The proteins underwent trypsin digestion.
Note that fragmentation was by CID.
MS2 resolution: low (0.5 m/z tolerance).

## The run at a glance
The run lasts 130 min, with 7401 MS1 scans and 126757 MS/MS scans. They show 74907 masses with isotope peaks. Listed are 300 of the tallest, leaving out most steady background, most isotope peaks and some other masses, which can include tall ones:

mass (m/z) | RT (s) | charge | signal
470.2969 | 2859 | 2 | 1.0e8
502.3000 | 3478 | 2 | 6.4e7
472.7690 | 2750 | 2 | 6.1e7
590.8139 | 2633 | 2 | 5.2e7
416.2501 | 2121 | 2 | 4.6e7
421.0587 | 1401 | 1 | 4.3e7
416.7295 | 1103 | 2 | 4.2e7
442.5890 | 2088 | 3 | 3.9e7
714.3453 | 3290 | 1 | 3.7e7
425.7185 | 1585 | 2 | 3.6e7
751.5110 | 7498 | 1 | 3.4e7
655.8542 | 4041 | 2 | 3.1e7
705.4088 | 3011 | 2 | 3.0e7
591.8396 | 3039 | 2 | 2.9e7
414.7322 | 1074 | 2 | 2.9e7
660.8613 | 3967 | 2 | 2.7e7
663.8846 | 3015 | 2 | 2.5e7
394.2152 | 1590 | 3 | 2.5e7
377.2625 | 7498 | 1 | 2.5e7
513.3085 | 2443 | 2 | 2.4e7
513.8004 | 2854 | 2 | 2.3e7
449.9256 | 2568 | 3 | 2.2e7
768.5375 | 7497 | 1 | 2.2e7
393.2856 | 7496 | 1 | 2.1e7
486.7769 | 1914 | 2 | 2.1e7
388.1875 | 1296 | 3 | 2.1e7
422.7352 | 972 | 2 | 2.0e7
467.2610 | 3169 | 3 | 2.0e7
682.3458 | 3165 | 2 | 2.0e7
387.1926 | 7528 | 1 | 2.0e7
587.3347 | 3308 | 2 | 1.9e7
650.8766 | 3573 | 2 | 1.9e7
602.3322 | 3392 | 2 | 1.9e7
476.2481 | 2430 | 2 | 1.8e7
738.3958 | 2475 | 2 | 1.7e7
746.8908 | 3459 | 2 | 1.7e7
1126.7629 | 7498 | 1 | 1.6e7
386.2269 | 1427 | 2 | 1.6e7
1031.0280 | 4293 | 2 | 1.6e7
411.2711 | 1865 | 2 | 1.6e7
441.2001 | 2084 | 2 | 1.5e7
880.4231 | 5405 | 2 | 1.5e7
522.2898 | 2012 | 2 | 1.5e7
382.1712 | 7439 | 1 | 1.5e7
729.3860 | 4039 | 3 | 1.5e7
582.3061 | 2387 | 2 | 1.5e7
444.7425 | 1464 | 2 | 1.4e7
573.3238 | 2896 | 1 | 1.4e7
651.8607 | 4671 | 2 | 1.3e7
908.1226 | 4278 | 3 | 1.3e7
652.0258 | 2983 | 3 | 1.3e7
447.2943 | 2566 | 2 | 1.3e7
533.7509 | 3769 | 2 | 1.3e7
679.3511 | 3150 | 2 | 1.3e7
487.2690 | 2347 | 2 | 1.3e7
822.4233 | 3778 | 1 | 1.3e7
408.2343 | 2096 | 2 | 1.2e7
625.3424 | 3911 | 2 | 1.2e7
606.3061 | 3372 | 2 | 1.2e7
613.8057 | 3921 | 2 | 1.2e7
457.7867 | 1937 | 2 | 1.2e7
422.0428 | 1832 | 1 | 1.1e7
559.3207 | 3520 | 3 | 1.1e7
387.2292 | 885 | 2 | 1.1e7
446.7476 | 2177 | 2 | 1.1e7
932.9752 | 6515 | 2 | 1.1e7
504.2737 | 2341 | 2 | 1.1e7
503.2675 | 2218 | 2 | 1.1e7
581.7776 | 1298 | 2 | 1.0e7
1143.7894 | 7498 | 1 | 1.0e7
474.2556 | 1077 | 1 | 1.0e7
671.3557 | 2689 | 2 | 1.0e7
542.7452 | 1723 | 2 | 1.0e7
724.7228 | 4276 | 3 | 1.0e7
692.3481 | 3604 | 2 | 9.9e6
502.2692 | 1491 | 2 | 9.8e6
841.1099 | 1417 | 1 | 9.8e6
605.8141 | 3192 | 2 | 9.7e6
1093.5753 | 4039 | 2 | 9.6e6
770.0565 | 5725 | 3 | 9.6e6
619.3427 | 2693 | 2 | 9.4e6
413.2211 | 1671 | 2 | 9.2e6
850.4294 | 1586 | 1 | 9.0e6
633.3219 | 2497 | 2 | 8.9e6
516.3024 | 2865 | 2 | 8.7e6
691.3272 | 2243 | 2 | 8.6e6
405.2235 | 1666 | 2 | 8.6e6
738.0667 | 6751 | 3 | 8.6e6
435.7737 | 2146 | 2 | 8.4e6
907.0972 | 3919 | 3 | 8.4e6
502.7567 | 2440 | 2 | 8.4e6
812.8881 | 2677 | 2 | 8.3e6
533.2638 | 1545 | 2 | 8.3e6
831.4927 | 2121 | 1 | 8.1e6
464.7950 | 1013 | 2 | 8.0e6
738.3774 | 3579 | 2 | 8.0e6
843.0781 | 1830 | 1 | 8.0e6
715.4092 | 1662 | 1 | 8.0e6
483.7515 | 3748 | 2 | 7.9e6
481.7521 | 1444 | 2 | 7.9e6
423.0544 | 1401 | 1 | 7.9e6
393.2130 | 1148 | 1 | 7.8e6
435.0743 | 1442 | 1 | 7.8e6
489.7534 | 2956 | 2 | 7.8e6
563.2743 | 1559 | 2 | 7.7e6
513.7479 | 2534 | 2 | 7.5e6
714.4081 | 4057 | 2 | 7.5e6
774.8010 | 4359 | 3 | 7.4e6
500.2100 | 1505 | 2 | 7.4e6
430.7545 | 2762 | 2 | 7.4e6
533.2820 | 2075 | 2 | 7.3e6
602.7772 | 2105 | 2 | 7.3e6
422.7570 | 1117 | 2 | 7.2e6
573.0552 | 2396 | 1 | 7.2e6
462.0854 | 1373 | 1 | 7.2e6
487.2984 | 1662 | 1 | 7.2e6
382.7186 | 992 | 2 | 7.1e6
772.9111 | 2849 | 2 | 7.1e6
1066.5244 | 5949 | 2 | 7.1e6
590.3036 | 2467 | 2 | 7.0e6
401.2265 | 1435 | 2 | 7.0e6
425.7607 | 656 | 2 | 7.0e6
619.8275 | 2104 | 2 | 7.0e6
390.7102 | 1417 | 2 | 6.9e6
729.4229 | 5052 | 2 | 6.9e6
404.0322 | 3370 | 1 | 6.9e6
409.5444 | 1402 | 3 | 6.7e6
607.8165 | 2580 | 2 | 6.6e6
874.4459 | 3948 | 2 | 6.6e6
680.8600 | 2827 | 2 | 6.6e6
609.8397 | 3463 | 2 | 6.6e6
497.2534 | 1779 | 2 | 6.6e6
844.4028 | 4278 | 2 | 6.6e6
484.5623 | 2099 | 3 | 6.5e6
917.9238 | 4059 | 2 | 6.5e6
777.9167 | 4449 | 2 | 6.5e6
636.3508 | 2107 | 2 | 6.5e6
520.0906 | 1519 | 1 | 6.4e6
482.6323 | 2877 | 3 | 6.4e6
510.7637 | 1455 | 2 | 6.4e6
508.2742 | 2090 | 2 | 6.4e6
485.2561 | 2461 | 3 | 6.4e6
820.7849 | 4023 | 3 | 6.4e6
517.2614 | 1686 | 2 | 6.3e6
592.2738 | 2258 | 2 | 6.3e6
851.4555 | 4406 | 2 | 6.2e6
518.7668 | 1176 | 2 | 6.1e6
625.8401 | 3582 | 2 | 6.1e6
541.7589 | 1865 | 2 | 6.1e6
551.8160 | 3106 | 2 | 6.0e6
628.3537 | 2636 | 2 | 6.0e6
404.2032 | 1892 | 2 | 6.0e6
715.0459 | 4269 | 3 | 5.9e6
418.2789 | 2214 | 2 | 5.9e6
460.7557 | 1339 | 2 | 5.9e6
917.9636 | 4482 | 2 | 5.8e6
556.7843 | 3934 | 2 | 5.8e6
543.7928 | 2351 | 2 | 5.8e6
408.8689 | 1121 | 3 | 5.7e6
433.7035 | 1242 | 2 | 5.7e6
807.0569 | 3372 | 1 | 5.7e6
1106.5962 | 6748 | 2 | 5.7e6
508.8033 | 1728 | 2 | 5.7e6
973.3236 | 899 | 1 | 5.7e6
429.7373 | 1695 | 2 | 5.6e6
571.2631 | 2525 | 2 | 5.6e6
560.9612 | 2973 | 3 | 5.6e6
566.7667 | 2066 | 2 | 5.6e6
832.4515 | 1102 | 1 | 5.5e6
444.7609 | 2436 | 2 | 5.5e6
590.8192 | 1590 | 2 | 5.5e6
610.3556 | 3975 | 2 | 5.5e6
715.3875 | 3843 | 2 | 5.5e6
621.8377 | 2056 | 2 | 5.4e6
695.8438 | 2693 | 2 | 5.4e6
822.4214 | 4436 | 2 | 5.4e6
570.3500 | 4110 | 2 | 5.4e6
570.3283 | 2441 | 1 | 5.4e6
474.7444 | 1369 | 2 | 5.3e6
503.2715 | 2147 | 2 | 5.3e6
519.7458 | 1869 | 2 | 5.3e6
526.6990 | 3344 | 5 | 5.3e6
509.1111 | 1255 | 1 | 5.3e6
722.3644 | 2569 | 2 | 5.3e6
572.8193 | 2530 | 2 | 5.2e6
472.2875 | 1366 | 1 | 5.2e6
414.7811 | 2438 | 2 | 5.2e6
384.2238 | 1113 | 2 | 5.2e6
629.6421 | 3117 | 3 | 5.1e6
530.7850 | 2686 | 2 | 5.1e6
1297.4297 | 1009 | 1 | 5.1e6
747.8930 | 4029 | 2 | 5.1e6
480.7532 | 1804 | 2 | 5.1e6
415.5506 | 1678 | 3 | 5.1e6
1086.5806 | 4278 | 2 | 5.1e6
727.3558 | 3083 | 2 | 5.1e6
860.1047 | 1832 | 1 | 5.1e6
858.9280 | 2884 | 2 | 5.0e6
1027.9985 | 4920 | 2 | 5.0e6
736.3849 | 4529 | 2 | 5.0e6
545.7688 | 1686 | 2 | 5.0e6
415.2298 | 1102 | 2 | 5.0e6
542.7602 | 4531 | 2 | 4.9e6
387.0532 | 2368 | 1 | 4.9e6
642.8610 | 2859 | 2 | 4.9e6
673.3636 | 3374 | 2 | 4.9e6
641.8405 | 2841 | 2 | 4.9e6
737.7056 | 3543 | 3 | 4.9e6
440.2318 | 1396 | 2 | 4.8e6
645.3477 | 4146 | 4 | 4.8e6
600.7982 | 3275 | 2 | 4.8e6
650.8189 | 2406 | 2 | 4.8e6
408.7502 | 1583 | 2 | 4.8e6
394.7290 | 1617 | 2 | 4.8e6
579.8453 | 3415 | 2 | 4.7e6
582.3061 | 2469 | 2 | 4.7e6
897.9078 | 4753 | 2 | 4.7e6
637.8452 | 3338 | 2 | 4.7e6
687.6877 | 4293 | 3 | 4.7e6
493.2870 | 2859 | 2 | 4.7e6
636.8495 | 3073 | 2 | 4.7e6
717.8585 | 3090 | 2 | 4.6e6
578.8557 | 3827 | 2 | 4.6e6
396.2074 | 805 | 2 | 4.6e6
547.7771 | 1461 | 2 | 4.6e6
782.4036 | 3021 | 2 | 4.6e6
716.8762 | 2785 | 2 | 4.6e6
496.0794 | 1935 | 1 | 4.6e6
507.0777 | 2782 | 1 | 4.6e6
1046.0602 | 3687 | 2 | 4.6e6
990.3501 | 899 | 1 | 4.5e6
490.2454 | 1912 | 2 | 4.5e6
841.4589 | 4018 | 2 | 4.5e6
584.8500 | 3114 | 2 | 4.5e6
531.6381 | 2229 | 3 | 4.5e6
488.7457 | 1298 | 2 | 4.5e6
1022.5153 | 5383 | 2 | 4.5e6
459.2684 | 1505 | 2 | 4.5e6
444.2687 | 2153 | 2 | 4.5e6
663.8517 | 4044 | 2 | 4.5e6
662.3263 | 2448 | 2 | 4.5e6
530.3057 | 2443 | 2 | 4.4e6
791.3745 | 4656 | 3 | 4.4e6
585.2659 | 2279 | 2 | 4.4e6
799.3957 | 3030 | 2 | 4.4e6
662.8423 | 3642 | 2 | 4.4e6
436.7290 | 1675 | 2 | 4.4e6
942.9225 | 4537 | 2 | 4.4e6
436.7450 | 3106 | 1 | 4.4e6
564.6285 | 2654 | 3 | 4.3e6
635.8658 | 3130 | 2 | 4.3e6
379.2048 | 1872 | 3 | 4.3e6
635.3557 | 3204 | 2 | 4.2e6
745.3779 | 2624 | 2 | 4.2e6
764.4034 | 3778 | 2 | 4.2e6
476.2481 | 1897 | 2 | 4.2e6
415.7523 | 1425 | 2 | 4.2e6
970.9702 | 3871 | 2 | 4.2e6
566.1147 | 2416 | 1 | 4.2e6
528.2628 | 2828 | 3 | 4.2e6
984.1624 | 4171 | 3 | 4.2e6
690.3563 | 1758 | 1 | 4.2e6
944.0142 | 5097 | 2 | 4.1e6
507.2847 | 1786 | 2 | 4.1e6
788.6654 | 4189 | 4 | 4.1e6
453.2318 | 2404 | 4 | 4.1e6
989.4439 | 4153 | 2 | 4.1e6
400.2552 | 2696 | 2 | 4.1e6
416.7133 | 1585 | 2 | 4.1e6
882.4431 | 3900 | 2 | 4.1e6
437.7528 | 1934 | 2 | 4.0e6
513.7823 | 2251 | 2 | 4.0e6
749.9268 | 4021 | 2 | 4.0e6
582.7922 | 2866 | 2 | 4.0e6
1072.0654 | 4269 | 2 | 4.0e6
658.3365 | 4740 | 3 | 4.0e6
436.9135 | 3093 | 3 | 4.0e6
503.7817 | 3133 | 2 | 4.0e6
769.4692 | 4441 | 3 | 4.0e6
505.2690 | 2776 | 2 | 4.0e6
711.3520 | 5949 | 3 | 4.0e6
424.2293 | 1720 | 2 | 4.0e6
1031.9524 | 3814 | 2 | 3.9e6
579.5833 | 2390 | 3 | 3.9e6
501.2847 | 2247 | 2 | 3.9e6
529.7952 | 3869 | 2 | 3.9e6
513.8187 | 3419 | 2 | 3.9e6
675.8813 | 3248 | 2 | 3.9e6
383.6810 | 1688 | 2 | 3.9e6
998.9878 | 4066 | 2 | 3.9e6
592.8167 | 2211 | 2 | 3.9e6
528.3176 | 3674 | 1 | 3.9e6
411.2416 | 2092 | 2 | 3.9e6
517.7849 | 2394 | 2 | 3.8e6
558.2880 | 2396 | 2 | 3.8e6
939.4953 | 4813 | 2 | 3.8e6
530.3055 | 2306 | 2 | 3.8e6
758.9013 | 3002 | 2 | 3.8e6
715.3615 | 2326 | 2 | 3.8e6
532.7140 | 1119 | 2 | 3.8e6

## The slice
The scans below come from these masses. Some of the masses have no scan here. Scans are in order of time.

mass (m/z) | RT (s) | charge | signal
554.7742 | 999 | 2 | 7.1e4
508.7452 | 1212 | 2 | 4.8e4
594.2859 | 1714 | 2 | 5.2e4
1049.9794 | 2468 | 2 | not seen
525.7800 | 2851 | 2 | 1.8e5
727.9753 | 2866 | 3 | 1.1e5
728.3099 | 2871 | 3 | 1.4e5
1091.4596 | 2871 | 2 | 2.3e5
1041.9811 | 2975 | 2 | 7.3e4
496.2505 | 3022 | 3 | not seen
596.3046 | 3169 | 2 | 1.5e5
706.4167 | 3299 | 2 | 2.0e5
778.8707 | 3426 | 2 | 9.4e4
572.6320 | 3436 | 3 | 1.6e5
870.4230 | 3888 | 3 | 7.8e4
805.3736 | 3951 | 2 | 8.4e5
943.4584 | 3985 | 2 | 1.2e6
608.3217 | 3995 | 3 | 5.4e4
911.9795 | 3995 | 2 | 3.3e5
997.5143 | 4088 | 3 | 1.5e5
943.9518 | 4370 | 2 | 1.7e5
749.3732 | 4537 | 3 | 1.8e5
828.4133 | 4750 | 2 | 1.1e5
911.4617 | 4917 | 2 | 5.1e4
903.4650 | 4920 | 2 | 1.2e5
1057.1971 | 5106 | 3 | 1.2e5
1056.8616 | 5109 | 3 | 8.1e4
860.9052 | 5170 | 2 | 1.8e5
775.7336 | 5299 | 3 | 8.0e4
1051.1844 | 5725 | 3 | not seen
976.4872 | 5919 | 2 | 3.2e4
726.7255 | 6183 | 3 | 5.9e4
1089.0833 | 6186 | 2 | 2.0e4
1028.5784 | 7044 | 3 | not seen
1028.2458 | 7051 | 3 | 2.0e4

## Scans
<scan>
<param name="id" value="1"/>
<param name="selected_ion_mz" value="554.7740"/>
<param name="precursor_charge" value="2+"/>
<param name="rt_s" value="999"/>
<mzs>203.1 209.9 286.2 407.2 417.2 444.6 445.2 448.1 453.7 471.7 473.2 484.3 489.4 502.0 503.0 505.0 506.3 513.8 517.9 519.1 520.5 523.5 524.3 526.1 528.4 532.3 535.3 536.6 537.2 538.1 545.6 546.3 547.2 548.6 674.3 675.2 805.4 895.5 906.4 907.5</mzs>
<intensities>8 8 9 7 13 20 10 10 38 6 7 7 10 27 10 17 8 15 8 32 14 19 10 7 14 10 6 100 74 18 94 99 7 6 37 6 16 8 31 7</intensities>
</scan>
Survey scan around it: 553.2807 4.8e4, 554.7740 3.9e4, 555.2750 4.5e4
Best match: TTTMQGNTVR (99%)
What each peak is:
203.1  b(2)+
286.2  b(3)-H2O+
407.2  a(4)+
417.2  b(4)-H2O+
453.7  y(8)++
489.4  y(4)+
528.4  y(5)-H2O+
535.3  a(5)+
545.6  precursor-H2O++
546.3  y(5)+
547.2  y(5)+ isotope
674.3  y(6)+
675.2  y(6)+ isotope
805.4  y(7)+
906.4  y(8)+
907.5  y(8)+ isotope

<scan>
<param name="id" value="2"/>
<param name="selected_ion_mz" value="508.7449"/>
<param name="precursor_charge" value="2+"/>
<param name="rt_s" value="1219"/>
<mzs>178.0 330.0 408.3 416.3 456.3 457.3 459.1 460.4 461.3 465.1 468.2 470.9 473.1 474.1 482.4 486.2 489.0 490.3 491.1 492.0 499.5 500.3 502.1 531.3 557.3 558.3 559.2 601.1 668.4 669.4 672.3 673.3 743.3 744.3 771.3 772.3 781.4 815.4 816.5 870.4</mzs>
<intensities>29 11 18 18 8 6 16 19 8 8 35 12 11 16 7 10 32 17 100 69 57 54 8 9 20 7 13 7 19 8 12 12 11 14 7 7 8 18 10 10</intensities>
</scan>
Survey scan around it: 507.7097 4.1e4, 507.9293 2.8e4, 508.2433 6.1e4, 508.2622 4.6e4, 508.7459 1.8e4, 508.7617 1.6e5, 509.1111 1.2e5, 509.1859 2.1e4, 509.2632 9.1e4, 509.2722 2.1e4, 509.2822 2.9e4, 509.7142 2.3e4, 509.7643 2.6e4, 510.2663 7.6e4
Best match: SGQADPDGLR with an M+1 precursor (85%)
What each peak is:
459.1  b(5)+
499.5  precursor-H2O++
557.3  y(5)+
558.3  y(5)+ isotope
672.3  y(6)+
743.3  y(7)+

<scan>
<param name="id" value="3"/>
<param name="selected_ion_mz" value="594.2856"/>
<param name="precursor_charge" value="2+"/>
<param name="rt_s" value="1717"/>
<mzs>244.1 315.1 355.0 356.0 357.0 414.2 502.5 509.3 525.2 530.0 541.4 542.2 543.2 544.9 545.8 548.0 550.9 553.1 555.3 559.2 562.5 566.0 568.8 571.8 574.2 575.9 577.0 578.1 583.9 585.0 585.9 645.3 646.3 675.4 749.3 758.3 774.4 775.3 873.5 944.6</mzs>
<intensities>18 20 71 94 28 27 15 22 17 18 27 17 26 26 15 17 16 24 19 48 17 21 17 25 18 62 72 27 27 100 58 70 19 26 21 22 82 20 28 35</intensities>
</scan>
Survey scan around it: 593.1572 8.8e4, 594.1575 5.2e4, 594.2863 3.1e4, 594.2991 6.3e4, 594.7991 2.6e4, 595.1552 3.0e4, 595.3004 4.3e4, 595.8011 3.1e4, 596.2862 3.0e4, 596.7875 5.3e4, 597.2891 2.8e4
Best match: LGGSDLPNDGSR (90%)
What each peak is:
244.1  y(2)-H2O+
315.1  b(4)+
509.3  y(10)++
525.2  b(6)-H2O+
543.2  b(6)+
548.0  y(5)+
585.0  precursor-H2O++
645.3  y(6)+
646.3  y(6)+ isotope
758.3  y(7)+
873.5  y(8)+

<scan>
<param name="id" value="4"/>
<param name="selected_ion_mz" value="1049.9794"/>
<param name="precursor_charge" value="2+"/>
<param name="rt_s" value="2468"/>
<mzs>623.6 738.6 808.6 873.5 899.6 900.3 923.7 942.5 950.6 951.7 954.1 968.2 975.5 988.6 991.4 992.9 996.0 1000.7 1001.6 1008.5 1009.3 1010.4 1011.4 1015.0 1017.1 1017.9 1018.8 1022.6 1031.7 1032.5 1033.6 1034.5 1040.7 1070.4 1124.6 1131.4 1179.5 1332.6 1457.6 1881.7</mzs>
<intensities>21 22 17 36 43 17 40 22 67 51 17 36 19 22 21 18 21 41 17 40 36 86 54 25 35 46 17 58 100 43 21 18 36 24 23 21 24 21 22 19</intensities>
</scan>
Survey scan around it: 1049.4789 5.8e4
Best match: VVGTGEGM(ox)EVISDTDTGTDAK with an M+1 precursor (90%)
What each peak is:
808.6  y(8)+
923.7  y(9)+
950.6  y(19)++
975.5  b(10)+
1010.4  y(10)+
1011.4  y(10)+ isotope
1040.7  precursor-H2O++
1070.4  b(11)-H2O+
1881.7  y(19)-H2O+

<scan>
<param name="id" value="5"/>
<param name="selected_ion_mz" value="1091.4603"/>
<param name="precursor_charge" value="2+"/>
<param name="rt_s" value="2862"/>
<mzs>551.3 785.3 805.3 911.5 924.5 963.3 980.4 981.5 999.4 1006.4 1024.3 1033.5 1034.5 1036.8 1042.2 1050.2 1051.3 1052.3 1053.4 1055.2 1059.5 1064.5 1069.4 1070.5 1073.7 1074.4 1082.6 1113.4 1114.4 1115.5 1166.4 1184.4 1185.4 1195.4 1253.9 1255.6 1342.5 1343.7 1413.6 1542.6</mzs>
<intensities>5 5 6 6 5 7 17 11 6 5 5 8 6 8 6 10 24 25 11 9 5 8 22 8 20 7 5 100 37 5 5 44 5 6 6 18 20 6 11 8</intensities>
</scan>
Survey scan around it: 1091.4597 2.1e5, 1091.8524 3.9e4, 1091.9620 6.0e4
Best match: YGGNTFEASAAPSGSSFSEC(cam)R (99%)
What each peak is:
551.3  y(4)+
785.3  y(6)+
980.4  b(10)-H2O+
981.5  b(10)-H2O+ isotope
999.4  y(9)-NH3+
1051.3  b(11)-H2O+
1069.4  b(11)+
1070.5  b(11)+ isotope
1082.6  precursor-H2O++
1113.4  y(10)+
1114.4  y(10)+ isotope
1184.4  y(11)+
1185.4  y(11)+ isotope
1255.6  y(12)+
1342.5  y(13)+
1343.7  y(13)+ isotope
1413.6  y(14)+
1542.6  y(15)+

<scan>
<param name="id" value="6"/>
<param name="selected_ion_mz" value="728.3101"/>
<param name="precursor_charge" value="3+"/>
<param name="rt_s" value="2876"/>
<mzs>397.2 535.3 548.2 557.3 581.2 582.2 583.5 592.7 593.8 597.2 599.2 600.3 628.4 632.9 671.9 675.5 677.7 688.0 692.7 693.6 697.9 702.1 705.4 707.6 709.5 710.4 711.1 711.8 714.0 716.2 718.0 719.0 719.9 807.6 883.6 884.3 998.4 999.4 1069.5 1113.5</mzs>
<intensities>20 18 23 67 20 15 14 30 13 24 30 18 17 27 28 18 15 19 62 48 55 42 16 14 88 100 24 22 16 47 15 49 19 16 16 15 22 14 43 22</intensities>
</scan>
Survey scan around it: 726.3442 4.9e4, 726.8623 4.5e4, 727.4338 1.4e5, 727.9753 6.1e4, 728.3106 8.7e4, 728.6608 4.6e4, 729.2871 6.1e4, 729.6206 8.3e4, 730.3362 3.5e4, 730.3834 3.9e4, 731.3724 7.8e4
Best match: YGGNTFEASAAPSGSSFSEC(cam)R with an M+1 precursor (90%)
What each peak is:
535.3  b(11)++
557.3  y(10)++
592.7  y(11)++
628.4  y(12)++
671.9  y(13)++
707.6  y(14)++
807.6  b(17)-H2O++
998.4  b(10)+
999.4  b(10)+ isotope
1069.5  b(11)+
1113.5  y(10)+

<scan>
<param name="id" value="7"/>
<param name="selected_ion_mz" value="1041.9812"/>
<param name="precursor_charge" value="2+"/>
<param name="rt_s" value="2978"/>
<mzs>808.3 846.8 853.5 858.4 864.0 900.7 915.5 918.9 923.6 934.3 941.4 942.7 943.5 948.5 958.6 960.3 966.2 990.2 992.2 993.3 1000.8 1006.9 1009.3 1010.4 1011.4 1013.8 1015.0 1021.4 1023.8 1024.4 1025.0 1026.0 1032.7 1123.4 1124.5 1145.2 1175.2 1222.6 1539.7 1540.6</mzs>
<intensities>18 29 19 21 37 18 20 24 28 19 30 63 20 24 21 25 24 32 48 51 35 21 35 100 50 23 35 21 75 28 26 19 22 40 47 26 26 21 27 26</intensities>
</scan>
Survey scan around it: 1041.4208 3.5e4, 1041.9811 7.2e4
Best match: VVGTGEGMEVISDTDTGTDAK with an M+1 precursor (90%)
What each peak is:
808.3  y(8)+
923.6  y(9)+
941.4  b(10)-H2O+
942.7  y(19)++
992.2  y(20)++
1010.4  y(10)+
1011.4  y(10)+ isotope
1032.7  precursor-H2O++
1123.4  y(11)+
1222.6  y(12)+
1539.7  y(15)+
1540.6  y(15)+ isotope

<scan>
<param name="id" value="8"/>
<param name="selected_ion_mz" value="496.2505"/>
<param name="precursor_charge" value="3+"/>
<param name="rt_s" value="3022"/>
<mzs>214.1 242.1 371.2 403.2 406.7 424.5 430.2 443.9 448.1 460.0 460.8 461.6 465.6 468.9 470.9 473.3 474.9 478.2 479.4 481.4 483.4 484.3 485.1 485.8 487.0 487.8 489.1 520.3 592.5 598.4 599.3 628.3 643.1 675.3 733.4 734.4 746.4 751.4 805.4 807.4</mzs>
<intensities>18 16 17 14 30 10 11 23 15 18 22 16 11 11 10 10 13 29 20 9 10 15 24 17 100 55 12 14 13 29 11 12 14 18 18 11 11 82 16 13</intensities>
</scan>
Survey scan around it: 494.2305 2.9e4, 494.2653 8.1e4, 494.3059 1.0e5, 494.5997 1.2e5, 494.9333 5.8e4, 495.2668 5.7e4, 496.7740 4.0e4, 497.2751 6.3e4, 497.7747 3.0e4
Best match: QDEGVVIANLDADK (90%)
What each peak is:
371.2  b(7)++
406.7  b(8)++
448.1  y(4)+
520.3  b(10)++ or y(10)-H2O++
628.3  b(6)+
675.3  y(6)+
746.4  y(7)+

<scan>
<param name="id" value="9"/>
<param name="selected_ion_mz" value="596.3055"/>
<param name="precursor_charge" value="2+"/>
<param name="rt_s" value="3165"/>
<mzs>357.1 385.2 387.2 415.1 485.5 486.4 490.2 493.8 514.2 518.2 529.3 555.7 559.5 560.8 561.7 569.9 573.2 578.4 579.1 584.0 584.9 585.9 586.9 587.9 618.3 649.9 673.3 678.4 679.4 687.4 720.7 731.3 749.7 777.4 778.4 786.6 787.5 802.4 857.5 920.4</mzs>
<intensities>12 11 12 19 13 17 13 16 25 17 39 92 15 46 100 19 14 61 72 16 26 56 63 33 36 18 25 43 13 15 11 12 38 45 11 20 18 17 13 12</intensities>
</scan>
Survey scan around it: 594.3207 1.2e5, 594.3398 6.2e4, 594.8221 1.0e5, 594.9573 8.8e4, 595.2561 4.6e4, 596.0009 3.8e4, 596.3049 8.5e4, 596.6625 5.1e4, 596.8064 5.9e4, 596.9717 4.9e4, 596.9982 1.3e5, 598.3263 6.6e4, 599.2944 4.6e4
Best match: AEDVVSTMLAR (90%)
What each peak is:
387.2  a(4)+
415.1  b(4)+
490.2  y(4)+
514.2  b(5)+
560.8  y(10)++
586.9  precursor-H2O++
678.4  y(6)+
679.4  y(6)+ isotope
777.4  y(7)+
778.4  y(7)+ isotope

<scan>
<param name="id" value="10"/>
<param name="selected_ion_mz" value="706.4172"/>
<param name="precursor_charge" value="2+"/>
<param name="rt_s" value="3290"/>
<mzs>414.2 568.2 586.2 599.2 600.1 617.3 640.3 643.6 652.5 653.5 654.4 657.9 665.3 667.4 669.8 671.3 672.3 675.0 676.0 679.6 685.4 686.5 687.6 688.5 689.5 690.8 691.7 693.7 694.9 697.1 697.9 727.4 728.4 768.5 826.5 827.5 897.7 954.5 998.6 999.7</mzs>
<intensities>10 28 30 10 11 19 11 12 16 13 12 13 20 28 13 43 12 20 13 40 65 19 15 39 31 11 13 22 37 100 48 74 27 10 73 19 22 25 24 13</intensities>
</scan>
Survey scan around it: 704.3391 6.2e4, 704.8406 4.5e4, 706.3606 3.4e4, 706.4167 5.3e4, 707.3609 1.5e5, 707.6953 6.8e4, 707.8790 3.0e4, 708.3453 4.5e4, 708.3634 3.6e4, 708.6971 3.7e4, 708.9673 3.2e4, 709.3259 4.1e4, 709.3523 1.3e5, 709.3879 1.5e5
Best match: SALAATAVPAIVTAR (85%)
What each peak is:
414.2  b(5)+
568.2  b(7)-H2O+
586.2  b(7)+
667.4  b(8)-H2O+
685.4  b(8)+
686.5  b(8)+ isotope
697.1  precursor-H2O++
727.4  y(7)+
728.4  y(7)+ isotope
826.5  y(8)+
827.5  y(8)+ isotope
897.7  y(9)+
998.6  y(10)+
999.7  y(10)+ isotope

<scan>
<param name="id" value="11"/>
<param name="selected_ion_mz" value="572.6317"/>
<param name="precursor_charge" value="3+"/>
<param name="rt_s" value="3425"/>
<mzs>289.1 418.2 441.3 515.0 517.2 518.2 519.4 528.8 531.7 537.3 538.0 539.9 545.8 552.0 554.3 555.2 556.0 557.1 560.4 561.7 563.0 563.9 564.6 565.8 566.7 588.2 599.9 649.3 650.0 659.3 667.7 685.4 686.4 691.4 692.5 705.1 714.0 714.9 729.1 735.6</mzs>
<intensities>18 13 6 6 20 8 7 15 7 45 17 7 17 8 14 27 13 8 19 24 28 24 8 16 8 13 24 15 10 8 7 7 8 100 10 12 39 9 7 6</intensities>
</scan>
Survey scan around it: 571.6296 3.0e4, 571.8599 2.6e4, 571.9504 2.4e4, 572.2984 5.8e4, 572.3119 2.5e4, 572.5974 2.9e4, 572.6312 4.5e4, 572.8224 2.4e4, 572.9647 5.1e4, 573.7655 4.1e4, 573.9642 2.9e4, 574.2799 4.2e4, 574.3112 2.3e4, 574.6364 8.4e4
Best match: KLESLPADMAAAVEGGR with an M+1 precursor (85%)
What each peak is:
289.1  y(3)+
418.2  y(4)+
441.3  b(4)-NH3+
517.2  y(5)+
518.2  y(5)+ isotope
528.8  b(10)++
554.3  b(5)-NH3+
588.2  y(6)+
599.9  b(12)++
649.3  b(13)++
659.3  y(7)+
714.0  b(14)++

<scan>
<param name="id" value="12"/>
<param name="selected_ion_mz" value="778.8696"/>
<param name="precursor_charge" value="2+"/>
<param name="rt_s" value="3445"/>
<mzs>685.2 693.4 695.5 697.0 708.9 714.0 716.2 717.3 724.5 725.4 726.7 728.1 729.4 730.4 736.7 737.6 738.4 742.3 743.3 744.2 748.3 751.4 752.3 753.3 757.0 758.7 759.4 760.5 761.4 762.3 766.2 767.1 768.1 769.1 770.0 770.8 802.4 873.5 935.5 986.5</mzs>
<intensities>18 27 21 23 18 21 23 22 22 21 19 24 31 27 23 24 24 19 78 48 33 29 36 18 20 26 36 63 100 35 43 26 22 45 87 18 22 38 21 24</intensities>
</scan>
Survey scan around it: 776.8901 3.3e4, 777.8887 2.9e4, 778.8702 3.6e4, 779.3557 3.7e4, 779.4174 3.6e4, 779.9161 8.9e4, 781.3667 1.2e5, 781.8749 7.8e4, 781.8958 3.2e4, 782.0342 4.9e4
Best match: DEAYFSANAAALASR (60%)
What each peak is:
685.2  a(6)+
770.0  precursor-H2O++

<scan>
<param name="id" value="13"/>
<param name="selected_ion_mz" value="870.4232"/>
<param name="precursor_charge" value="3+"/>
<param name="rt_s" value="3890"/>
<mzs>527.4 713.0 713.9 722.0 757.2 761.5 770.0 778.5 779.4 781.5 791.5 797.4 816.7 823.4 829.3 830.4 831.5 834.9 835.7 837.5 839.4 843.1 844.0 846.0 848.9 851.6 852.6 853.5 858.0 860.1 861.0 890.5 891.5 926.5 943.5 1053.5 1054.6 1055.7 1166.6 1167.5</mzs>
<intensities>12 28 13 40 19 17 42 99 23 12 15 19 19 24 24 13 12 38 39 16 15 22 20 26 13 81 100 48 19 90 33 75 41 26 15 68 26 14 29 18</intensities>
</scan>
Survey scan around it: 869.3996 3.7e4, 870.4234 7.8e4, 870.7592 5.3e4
Best match: AHTYLGNPENESEIYPDFVTIAK with an M+1 precursor (60%)
What each peak is:
527.4  y(9)++
713.0  b(13)-H2O++
722.0  b(13)++
757.2  b(7)+
778.5  b(14)++
860.1  b(15)++
890.5  y(8)+
891.5  y(8)+ isotope
926.5  y(16)++
1053.5  y(9)+
1054.6  y(9)+ isotope
1166.6  y(10)+
1167.5  y(10)+ isotope

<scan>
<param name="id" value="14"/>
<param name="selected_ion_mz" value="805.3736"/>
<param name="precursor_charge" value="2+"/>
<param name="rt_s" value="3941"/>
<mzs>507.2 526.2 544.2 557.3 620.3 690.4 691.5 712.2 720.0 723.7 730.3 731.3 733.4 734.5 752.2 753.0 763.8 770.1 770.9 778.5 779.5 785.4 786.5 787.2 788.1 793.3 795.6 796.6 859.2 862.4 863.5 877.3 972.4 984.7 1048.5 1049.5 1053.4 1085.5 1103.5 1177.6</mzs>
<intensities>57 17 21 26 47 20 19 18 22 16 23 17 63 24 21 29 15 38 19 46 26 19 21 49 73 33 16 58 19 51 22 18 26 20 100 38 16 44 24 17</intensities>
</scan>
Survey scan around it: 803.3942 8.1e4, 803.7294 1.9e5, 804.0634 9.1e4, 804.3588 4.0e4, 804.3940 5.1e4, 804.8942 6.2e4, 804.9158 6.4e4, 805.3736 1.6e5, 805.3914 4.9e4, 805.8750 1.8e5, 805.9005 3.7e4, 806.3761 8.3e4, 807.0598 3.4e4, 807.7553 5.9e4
Best match: ETTTEWELLNDMK (99%)
What each peak is:
507.2  y(4)+
544.2  b(5)-H2O+
620.3  y(5)+
690.4  y(11)++
730.3  b(6)-H2O+
733.4  y(6)+
734.5  y(6)+ isotope
796.6  precursor-H2O++
862.4  y(7)+
863.5  y(7)+ isotope
877.3  b(7)+
972.4  b(8)-H2O+
1048.5  y(8)+
1049.5  y(8)+ isotope
1085.5  b(9)-H2O+
1103.5  b(9)+
1177.6  y(9)+

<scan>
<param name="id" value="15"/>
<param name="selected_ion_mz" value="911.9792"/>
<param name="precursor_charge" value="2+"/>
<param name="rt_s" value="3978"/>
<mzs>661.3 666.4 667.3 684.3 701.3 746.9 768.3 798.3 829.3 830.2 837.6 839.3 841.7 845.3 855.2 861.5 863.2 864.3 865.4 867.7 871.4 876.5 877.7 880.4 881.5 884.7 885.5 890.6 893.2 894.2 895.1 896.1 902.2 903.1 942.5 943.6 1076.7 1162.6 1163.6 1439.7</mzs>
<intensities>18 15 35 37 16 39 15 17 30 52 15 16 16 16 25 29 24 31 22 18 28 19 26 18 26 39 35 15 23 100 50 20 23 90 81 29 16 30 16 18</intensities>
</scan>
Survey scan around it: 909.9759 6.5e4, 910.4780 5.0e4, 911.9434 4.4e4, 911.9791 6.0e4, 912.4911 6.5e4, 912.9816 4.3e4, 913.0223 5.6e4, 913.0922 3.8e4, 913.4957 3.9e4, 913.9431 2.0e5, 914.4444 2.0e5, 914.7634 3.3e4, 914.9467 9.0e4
Best match: QVGVGGYGYPAMVALNVK (90%)
What each peak is:
661.3  b(7)+
701.3  b(8)-NH3+
798.3  y(16)++
845.3  y(8)+
881.5  b(9)+
903.1  precursor-H2O++
942.5  y(9)+
943.6  y(9)+ isotope
1162.6  y(11)+
1163.6  y(11)+ isotope
1439.7  y(14)+

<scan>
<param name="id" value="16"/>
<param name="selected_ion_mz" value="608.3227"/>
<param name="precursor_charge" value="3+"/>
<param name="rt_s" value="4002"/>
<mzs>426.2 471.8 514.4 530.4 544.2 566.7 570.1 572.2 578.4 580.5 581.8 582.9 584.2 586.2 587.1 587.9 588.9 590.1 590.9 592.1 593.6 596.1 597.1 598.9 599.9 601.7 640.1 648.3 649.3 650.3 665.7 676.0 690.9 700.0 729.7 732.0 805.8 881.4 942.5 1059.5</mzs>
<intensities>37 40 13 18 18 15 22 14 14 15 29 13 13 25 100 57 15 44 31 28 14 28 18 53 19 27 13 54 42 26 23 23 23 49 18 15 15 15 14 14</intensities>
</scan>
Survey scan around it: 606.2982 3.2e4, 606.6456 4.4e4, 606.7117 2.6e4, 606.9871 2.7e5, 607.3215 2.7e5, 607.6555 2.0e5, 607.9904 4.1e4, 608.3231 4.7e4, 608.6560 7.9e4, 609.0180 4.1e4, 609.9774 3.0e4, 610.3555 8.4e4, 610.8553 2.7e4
Best match: QVGVGGYGYPAMVALNVK (60%)
What each peak is:
471.8  y(9)++
544.2  y(5)+
581.8  y(11)++ or b(12)-H2O++
676.0  b(14)++
881.4  b(9)+
942.5  y(9)+

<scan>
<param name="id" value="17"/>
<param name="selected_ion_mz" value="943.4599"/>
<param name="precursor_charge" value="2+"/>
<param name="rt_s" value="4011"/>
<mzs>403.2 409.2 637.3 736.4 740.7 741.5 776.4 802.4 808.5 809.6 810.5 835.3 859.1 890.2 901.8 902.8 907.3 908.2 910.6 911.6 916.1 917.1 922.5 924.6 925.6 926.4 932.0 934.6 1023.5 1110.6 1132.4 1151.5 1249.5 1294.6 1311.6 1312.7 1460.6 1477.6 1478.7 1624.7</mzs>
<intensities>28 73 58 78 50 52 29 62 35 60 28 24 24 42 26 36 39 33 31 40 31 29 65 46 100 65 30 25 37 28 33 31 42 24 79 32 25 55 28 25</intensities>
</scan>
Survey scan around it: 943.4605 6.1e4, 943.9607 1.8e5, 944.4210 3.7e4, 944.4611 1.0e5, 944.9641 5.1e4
Best match: AVC(cam)MISNSTSVVEVFSR (99%)
What each peak is:
409.2  y(3)+
637.3  y(5)+
736.4  y(6)+
776.4  b(7)+
835.3  y(7)+ or a(8)+
922.5  y(8)+
934.6  precursor-H2O++
1023.5  y(9)+
1110.6  y(10)+
1249.5  b(12)+
1294.6  y(12)-NH3+
1311.6  y(12)+
1312.7  y(12)+ isotope
1460.6  b(14)-NH3+
1477.6  b(14)+
1478.7  b(14)+ isotope
1624.7  b(15)+

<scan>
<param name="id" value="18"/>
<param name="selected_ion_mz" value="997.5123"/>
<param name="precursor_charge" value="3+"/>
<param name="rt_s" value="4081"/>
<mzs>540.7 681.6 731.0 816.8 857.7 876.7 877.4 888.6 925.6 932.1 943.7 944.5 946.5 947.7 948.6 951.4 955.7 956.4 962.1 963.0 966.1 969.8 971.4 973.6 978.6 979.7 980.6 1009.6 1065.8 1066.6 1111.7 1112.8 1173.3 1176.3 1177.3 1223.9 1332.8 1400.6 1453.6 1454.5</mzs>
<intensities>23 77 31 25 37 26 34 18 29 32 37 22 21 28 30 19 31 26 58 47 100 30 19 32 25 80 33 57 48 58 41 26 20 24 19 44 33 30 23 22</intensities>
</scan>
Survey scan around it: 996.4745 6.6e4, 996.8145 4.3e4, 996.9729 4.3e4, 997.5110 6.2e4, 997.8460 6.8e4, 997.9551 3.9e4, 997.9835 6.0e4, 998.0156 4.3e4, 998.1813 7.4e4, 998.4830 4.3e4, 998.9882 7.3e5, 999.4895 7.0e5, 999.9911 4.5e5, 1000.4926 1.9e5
Best match: VVQSMTTLISGLQGDVPAGSEGRPYVGGSK (90%)
What each peak is:
681.6  y(14)++
731.0  y(15)++
816.8  y(17)++
956.4  b(9)-NH3+
966.1  y(20)++
971.4  b(20)++
973.6  b(9)+
1009.6  y(21)++
1065.8  y(22)++
1173.3  y(24)++
1223.9  y(25)++
1332.8  y(27)++

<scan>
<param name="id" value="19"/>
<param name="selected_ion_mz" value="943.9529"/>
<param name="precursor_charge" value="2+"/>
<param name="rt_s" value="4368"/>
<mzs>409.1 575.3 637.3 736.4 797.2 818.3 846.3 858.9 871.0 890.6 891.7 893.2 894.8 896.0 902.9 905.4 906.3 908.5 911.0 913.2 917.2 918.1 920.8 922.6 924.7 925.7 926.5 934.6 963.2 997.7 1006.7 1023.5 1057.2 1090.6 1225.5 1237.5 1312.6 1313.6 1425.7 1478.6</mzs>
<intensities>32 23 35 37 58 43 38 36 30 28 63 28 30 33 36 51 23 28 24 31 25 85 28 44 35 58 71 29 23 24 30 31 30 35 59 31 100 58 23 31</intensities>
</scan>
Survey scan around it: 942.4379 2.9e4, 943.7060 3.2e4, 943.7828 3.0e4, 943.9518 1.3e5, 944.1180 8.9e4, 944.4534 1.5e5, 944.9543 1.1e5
Compared with scan 17, this peptide measures about 0.99 Da heavier. Shared peaks include that scan's y(3)+, y(5)+, y(6)+, y(8)+ and y(9)+.
Best match: AVC(cam)MISN(deam)STSVVEVFSR (95%)
What each peak is:
409.1  y(3)+
575.3  b(5)+
637.3  y(5)+
736.4  y(6)+
846.3  b(8)-H2O+
858.9  y(15)++
908.5  y(16)++
922.6  y(8)+
1023.5  y(9)+
1225.5  y(11)+
1312.6  y(12)+
1313.6  y(12)+ isotope
1425.7  y(13)+
1478.6  b(14)+

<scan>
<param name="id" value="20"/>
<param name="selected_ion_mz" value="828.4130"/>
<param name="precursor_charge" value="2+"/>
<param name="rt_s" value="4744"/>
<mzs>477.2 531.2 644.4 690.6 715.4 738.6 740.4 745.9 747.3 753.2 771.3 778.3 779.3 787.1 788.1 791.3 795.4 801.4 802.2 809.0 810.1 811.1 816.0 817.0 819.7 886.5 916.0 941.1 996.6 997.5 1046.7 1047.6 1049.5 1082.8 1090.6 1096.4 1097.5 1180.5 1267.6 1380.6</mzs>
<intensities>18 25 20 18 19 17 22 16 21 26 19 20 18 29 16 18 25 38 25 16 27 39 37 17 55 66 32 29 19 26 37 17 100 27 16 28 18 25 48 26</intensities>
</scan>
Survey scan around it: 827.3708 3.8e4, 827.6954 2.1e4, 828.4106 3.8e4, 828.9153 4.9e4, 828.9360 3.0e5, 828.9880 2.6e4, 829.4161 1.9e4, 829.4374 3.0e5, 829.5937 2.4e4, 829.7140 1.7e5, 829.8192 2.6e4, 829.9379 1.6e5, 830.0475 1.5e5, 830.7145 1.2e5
Best match: TNMNVEQVFFSIAR (90%)
What each peak is:
740.4  y(6)+
819.7  precursor-H2O++
916.0  b(8)+
1096.4  y(9)+
1097.5  y(9)+ isotope

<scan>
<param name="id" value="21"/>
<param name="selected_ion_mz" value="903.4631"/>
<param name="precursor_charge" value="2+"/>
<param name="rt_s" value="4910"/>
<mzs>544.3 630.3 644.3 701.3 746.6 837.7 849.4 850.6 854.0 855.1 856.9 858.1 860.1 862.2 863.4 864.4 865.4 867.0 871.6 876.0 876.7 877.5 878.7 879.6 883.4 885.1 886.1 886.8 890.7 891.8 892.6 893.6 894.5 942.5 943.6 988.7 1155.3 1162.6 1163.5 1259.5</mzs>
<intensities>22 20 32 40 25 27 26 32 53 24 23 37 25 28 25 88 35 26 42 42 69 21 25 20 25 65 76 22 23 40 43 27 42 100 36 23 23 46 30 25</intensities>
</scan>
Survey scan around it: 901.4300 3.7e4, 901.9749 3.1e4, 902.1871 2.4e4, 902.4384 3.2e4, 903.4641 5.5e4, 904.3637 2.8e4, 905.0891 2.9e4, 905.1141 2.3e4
Relative to scan 15, the neutral mass is about 17.03 Da lighter. Shared peaks include that scan's y(9)+ and y(11)+. Moved by the same mass: scan 15's b(7)+ to 644.3, b(9)+ to 864.4.
Best match: (pyro)-QVGVGGYGYPAMVALNVK (90%)
What each peak is:
544.3  y(5)+
644.3  b(7)+
701.3  b(8)+
864.4  b(9)+
865.4  b(9)+ isotope
894.5  precursor-H2O++
942.5  y(9)+
943.6  y(9)+ isotope
1162.6  y(11)+
1163.5  b(12)+

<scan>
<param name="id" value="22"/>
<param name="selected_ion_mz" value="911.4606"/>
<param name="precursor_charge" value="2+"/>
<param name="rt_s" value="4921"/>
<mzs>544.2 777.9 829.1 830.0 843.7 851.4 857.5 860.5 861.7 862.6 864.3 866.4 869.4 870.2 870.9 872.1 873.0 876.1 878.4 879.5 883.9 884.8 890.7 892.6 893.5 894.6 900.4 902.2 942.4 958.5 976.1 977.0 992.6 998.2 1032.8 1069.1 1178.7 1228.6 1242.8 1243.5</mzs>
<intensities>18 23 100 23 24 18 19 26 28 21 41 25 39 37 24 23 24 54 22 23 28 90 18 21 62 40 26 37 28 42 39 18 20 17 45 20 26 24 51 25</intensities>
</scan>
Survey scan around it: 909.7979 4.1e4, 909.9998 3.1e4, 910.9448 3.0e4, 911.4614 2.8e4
Relative to scan 21, the neutral mass is about 15.99 Da heavier. Shared peaks include scan 21's b(9)+ and y(5)+. Moved by the same mass: that scan's y(9)+ to 958.5, y(11)+ to 1178.7.
Best match: (pyro)-QVGVGGYGYPAM(ox)VALNVK (90%)
What each peak is:
544.2  y(5)+
843.7  y(8)-H2O+
861.7  y(8)+
864.3  b(9)+
902.2  precursor-H2O++
958.5  y(9)+
1178.7  y(11)+

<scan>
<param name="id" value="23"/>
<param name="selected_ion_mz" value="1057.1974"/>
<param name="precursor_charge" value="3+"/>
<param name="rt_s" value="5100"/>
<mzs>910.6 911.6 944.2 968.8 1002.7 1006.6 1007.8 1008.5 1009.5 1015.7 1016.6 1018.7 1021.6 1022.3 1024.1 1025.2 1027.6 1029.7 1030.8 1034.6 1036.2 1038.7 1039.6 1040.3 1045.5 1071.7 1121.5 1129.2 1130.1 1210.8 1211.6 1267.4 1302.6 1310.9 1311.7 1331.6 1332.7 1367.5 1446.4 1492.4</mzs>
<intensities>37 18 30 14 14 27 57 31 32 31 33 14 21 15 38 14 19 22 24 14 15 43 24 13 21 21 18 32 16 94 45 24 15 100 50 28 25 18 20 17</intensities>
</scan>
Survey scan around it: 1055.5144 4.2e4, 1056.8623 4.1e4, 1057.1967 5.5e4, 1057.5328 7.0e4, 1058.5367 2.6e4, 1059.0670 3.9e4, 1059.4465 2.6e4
Best match: QGSYLSIYDQPASALKDPIIDMINSSVDK with an M+1 precursor (90%)
What each peak is:
1007.8  y(19)++
1008.5  y(9)+
1015.7  b(19)-H2O++
1027.6  b(9)+
1071.7  y(20)++
1121.5  y(10)+
1129.2  y(21)++
1210.8  y(22)++
1267.4  y(23)++
1310.9  y(24)++
1331.6  y(12)+
1332.7  y(12)+ isotope
1367.5  y(25)++
1492.4  y(27)++

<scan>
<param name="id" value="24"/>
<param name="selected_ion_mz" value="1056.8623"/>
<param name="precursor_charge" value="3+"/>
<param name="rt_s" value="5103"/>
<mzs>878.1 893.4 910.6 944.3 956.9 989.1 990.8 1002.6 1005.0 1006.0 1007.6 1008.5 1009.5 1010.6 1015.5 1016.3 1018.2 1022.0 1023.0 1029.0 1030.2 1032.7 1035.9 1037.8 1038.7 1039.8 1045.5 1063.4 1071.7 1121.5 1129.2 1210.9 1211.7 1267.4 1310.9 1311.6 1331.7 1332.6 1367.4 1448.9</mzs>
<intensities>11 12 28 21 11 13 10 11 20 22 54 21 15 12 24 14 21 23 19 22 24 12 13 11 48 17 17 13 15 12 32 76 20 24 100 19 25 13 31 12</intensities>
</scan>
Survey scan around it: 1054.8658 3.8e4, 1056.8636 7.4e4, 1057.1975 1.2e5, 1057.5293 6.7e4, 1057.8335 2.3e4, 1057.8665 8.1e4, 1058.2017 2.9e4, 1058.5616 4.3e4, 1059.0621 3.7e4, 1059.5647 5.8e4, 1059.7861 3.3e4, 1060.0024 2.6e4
Best match: QGSYLSIYDQPASALKDPIIDMINSSVDK (90%)
What each peak is:
893.4  y(8)+
910.6  b(17)-H2O++
1007.6  y(19)++
1071.7  y(20)++
1121.5  y(10)+
1129.2  y(21)++
1210.9  y(22)++
1267.4  y(23)++
1310.9  y(24)++
1331.7  y(12)+
1332.6  y(12)+ isotope
1367.4  y(25)++
1448.9  y(26)++

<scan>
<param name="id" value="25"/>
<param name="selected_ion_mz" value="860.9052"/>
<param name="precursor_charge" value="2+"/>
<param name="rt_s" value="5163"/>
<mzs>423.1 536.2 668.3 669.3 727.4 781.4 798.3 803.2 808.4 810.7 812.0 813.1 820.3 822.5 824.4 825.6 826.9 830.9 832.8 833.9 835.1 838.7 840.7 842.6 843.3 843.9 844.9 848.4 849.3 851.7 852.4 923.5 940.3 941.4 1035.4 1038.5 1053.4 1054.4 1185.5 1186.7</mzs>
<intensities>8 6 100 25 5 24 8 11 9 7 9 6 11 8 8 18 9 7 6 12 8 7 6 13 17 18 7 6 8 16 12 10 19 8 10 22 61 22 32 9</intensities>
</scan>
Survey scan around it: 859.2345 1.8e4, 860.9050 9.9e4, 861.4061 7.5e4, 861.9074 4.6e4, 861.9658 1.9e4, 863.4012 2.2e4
Best match: C(cam)FDIFDAAIPFGGYK (99%)
What each peak is:
423.1  b(3)+
536.2  b(4)+
668.3  y(6)+
669.3  y(6)+ isotope
781.4  y(7)+
798.3  b(6)+
851.7  precursor-H2O++
852.4  y(8)+
923.5  y(9)+
940.3  b(8)+
941.4  b(8)+ isotope
1035.4  b(9)-H2O+
1038.5  y(10)+
1053.4  b(9)+
1054.4  b(9)+ isotope
1185.5  y(11)+
1186.7  y(11)+ isotope

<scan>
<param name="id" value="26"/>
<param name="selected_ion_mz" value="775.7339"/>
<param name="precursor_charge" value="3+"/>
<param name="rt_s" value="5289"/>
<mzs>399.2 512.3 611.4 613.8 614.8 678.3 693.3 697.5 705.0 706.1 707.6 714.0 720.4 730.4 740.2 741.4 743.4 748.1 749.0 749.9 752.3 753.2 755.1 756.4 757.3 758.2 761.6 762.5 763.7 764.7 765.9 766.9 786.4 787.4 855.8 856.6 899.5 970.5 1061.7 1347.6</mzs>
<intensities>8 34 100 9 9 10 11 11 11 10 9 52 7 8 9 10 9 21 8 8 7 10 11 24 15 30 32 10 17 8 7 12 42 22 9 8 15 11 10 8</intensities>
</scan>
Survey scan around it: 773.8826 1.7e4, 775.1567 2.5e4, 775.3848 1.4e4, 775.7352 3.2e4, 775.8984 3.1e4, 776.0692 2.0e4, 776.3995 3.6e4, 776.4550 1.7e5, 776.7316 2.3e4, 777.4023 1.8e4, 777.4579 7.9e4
Best match: N(deam)GALHYIDTIQQALPDIAWGK (70%)
What each peak is:
613.8  y(11)++
678.3  b(12)++
705.0  b(13)-H2O++
714.0  b(13)++
752.3  b(7)-H2O+
753.2  b(7)-NH3+
761.6  b(14)-H2O++
786.4  y(7)+
787.4  y(7)+ isotope
899.5  y(8)+
970.5  y(9)+
1061.7  b(19)++

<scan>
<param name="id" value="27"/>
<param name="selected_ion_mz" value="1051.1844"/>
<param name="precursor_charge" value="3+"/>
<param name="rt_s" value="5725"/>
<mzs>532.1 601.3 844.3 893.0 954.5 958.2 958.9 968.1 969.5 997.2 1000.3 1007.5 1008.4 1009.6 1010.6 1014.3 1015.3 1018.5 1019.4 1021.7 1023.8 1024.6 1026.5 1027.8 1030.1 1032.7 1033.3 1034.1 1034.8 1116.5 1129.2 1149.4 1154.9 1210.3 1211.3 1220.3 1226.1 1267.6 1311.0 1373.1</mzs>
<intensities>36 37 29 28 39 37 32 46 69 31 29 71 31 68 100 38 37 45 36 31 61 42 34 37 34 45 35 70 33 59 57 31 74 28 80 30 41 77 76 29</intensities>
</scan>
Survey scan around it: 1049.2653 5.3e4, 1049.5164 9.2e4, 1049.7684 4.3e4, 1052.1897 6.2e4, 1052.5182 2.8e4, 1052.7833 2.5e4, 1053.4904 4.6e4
Relative to scan 24, this peptide measures about 17.03 Da lighter. Recurring here: scan 24's y(19)++, y(21)++, y(23)++ and y(24)++.
Best match: (pyro)-QGSYLSIYDQPASALKDPIIDMINSSVDK (90%)
What each peak is:
532.1  b(5)+
844.3  y(15)++ or b(16)-H2O++
958.9  y(18)++
1007.5  y(19)++
1010.6  b(9)+
1129.2  y(21)++
1210.3  y(22)++
1267.6  y(23)++
1311.0  y(24)++

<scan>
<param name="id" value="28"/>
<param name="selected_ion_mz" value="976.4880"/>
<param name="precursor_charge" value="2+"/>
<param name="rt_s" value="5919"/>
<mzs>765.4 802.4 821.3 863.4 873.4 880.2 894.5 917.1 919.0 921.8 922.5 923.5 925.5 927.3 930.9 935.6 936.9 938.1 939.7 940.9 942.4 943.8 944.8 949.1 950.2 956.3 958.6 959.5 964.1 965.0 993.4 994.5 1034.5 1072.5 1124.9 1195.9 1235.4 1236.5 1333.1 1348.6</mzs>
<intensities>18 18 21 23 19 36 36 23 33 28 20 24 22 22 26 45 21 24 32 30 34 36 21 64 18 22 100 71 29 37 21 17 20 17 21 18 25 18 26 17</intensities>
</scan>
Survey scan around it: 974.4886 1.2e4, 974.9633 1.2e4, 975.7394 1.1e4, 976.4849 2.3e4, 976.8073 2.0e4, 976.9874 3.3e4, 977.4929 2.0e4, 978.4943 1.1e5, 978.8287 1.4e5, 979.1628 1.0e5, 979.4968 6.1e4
Best match: TLM(ox)ELLNQLDGFDELGK (90%)
What each peak is:
765.4  y(7)+
880.2  y(8)+
993.4  y(9)+
994.5  y(9)+ isotope
1072.5  b(9)+
1235.4  y(11)+
1236.5  y(11)+ isotope
1348.6  y(12)+

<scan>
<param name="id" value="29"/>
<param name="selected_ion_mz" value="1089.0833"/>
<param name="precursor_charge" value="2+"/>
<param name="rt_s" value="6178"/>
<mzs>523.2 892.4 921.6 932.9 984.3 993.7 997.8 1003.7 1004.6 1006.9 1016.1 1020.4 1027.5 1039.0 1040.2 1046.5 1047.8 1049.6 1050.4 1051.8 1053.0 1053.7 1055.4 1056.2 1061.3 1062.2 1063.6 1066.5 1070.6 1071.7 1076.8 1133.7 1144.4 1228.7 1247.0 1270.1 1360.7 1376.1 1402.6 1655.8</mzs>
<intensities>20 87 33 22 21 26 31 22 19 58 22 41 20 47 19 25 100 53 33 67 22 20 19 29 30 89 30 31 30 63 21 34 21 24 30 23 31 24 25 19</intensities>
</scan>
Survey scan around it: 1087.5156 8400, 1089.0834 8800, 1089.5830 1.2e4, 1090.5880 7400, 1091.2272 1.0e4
Best match: FNEIVTNLLLQGALEAFER (90%)
What each peak is:
892.4  y(8)+
1020.4  y(9)+
1027.5  b(9)-NH3+
1133.7  y(10)+
1228.7  y(11)-H2O+
1655.8  b(15)+

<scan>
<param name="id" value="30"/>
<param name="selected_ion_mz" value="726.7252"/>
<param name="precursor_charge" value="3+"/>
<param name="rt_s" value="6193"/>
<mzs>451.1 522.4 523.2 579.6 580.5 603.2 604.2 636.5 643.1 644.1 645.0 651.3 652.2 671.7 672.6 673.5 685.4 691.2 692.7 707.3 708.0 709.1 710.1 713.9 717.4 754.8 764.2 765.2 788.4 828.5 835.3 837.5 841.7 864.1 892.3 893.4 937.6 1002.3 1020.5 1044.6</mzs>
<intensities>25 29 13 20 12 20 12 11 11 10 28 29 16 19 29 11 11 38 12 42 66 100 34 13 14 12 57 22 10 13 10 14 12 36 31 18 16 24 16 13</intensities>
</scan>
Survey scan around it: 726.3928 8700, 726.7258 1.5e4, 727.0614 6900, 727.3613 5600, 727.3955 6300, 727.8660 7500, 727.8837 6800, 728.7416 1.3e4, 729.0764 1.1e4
Best match: FNEIVTNLLLQGALEAFER with an M+1 precursor (99%)
What each peak is:
451.1  y(3)+
522.4  y(4)+
523.2  y(4)+ isotope
579.6  b(10)++
603.2  b(5)+
651.3  y(5)+
652.2  y(5)+ isotope
707.3  b(13)++
764.2  y(6)+ or b(14)++
788.4  y(14)++
828.5  b(15)++ or y(15)-H2O++
835.3  y(7)+
837.5  y(15)++
864.1  b(16)++
892.3  y(8)+
893.4  y(8)+ isotope
937.6  b(17)++
1002.3  b(18)++
1020.5  y(9)+
1044.6  b(9)+

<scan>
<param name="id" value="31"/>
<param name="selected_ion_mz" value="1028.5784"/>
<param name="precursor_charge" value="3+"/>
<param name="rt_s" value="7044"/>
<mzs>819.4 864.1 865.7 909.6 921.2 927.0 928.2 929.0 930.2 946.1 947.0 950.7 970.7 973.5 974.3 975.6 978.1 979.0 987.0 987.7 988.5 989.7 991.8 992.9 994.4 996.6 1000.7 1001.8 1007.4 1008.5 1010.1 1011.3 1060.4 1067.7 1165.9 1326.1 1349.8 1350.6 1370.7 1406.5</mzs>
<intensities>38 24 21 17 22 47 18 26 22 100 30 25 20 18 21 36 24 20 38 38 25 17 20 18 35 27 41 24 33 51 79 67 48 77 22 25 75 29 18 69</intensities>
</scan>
Best match: not identified

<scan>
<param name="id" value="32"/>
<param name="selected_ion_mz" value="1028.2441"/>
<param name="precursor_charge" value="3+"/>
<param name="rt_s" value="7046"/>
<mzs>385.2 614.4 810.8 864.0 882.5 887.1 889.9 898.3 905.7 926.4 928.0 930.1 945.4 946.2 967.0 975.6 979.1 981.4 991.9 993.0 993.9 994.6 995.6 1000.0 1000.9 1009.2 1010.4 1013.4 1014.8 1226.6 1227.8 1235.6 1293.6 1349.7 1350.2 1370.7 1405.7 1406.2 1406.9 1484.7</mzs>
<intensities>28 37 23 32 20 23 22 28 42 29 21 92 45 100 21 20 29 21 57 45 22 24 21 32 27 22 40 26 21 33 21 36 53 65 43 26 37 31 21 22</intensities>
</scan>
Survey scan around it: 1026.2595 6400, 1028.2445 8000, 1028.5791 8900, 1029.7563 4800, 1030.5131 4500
Best match: AAAAEPTFQSVALILGSTGIVGTSLLDILPR with an M+1 precursor (30%); alternatively TGIILRC(cam)VSQVFMGVSFVLFIVGAVKNK (25%)
More than one peptide fits the precursor and some of the fragments.
What each peak is, assuming the first:
385.2  y(3)+
887.1  b(9)+
926.4  y(8)+
1000.0  b(21)++
1235.6  y(24)++ or b(26)++
1370.7  b(14)+
1405.7  b(29)++

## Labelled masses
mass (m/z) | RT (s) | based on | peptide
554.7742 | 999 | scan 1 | TTTMQGNTVR
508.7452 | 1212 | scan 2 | SGQADPDGLR with an M+1 precursor
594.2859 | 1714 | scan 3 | LGGSDLPNDGSR
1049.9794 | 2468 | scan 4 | VVGTGEGM(ox)EVISDTDTGTDAK with an M+1 precursor
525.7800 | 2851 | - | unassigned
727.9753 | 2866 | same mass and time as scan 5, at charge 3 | YGGNTFEASAAPSGSSFSEC(cam)R
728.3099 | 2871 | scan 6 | YGGNTFEASAAPSGSSFSEC(cam)R with an M+1 precursor
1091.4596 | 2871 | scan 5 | YGGNTFEASAAPSGSSFSEC(cam)R
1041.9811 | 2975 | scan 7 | VVGTGEGMEVISDTDTGTDAK with an M+1 precursor
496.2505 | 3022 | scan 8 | QDEGVVIANLDADK
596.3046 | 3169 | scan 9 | AEDVVSTMLAR
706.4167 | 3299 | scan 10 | SALAATAVPAIVTAR
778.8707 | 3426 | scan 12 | DEAYFSANAAALASR (uncertain)
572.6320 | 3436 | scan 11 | KLESLPADMAAAVEGGR with an M+1 precursor
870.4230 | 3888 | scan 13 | AHTYLGNPENESEIYPDFVTIAK with an M+1 precursor (uncertain)
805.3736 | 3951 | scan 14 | ETTTEWELLNDMK
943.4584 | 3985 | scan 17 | AVC(cam)MISNSTSVVEVFSR
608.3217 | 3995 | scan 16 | QVGVGGYGYPAMVALNVK (uncertain)
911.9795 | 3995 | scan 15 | QVGVGGYGYPAMVALNVK
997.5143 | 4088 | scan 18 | VVQSMTTLISGLQGDVPAGSEGRPYVGGSK
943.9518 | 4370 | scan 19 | AVC(cam)MISN(deam)STSVVEVFSR
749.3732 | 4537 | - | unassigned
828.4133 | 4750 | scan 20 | TNMNVEQVFFSIAR
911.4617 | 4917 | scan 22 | (pyro)-QVGVGGYGYPAM(ox)VALNVK
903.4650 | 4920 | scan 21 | (pyro)-QVGVGGYGYPAMVALNVK
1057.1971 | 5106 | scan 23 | QGSYLSIYDQPASALKDPIIDMINSSVDK with an M+1 precursor
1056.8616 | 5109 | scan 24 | QGSYLSIYDQPASALKDPIIDMINSSVDK
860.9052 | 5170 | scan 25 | C(cam)FDIFDAAIPFGGYK
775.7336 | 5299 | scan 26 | N(deam)GALHYIDTIQQALPDIAWGK (uncertain)
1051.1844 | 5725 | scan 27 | (pyro)-QGSYLSIYDQPASALKDPIIDMINSSVDK
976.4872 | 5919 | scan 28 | TLM(ox)ELLNQLDGFDELGK
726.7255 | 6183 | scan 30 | FNEIVTNLLLQGALEAFER with an M+1 precursor
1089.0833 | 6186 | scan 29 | FNEIVTNLLLQGALEAFER
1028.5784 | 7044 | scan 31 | unassigned
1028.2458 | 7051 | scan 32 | AAAAEPTFQSVALILGSTGIVGTSLLDILPR with an M+1 precursor (only a guess)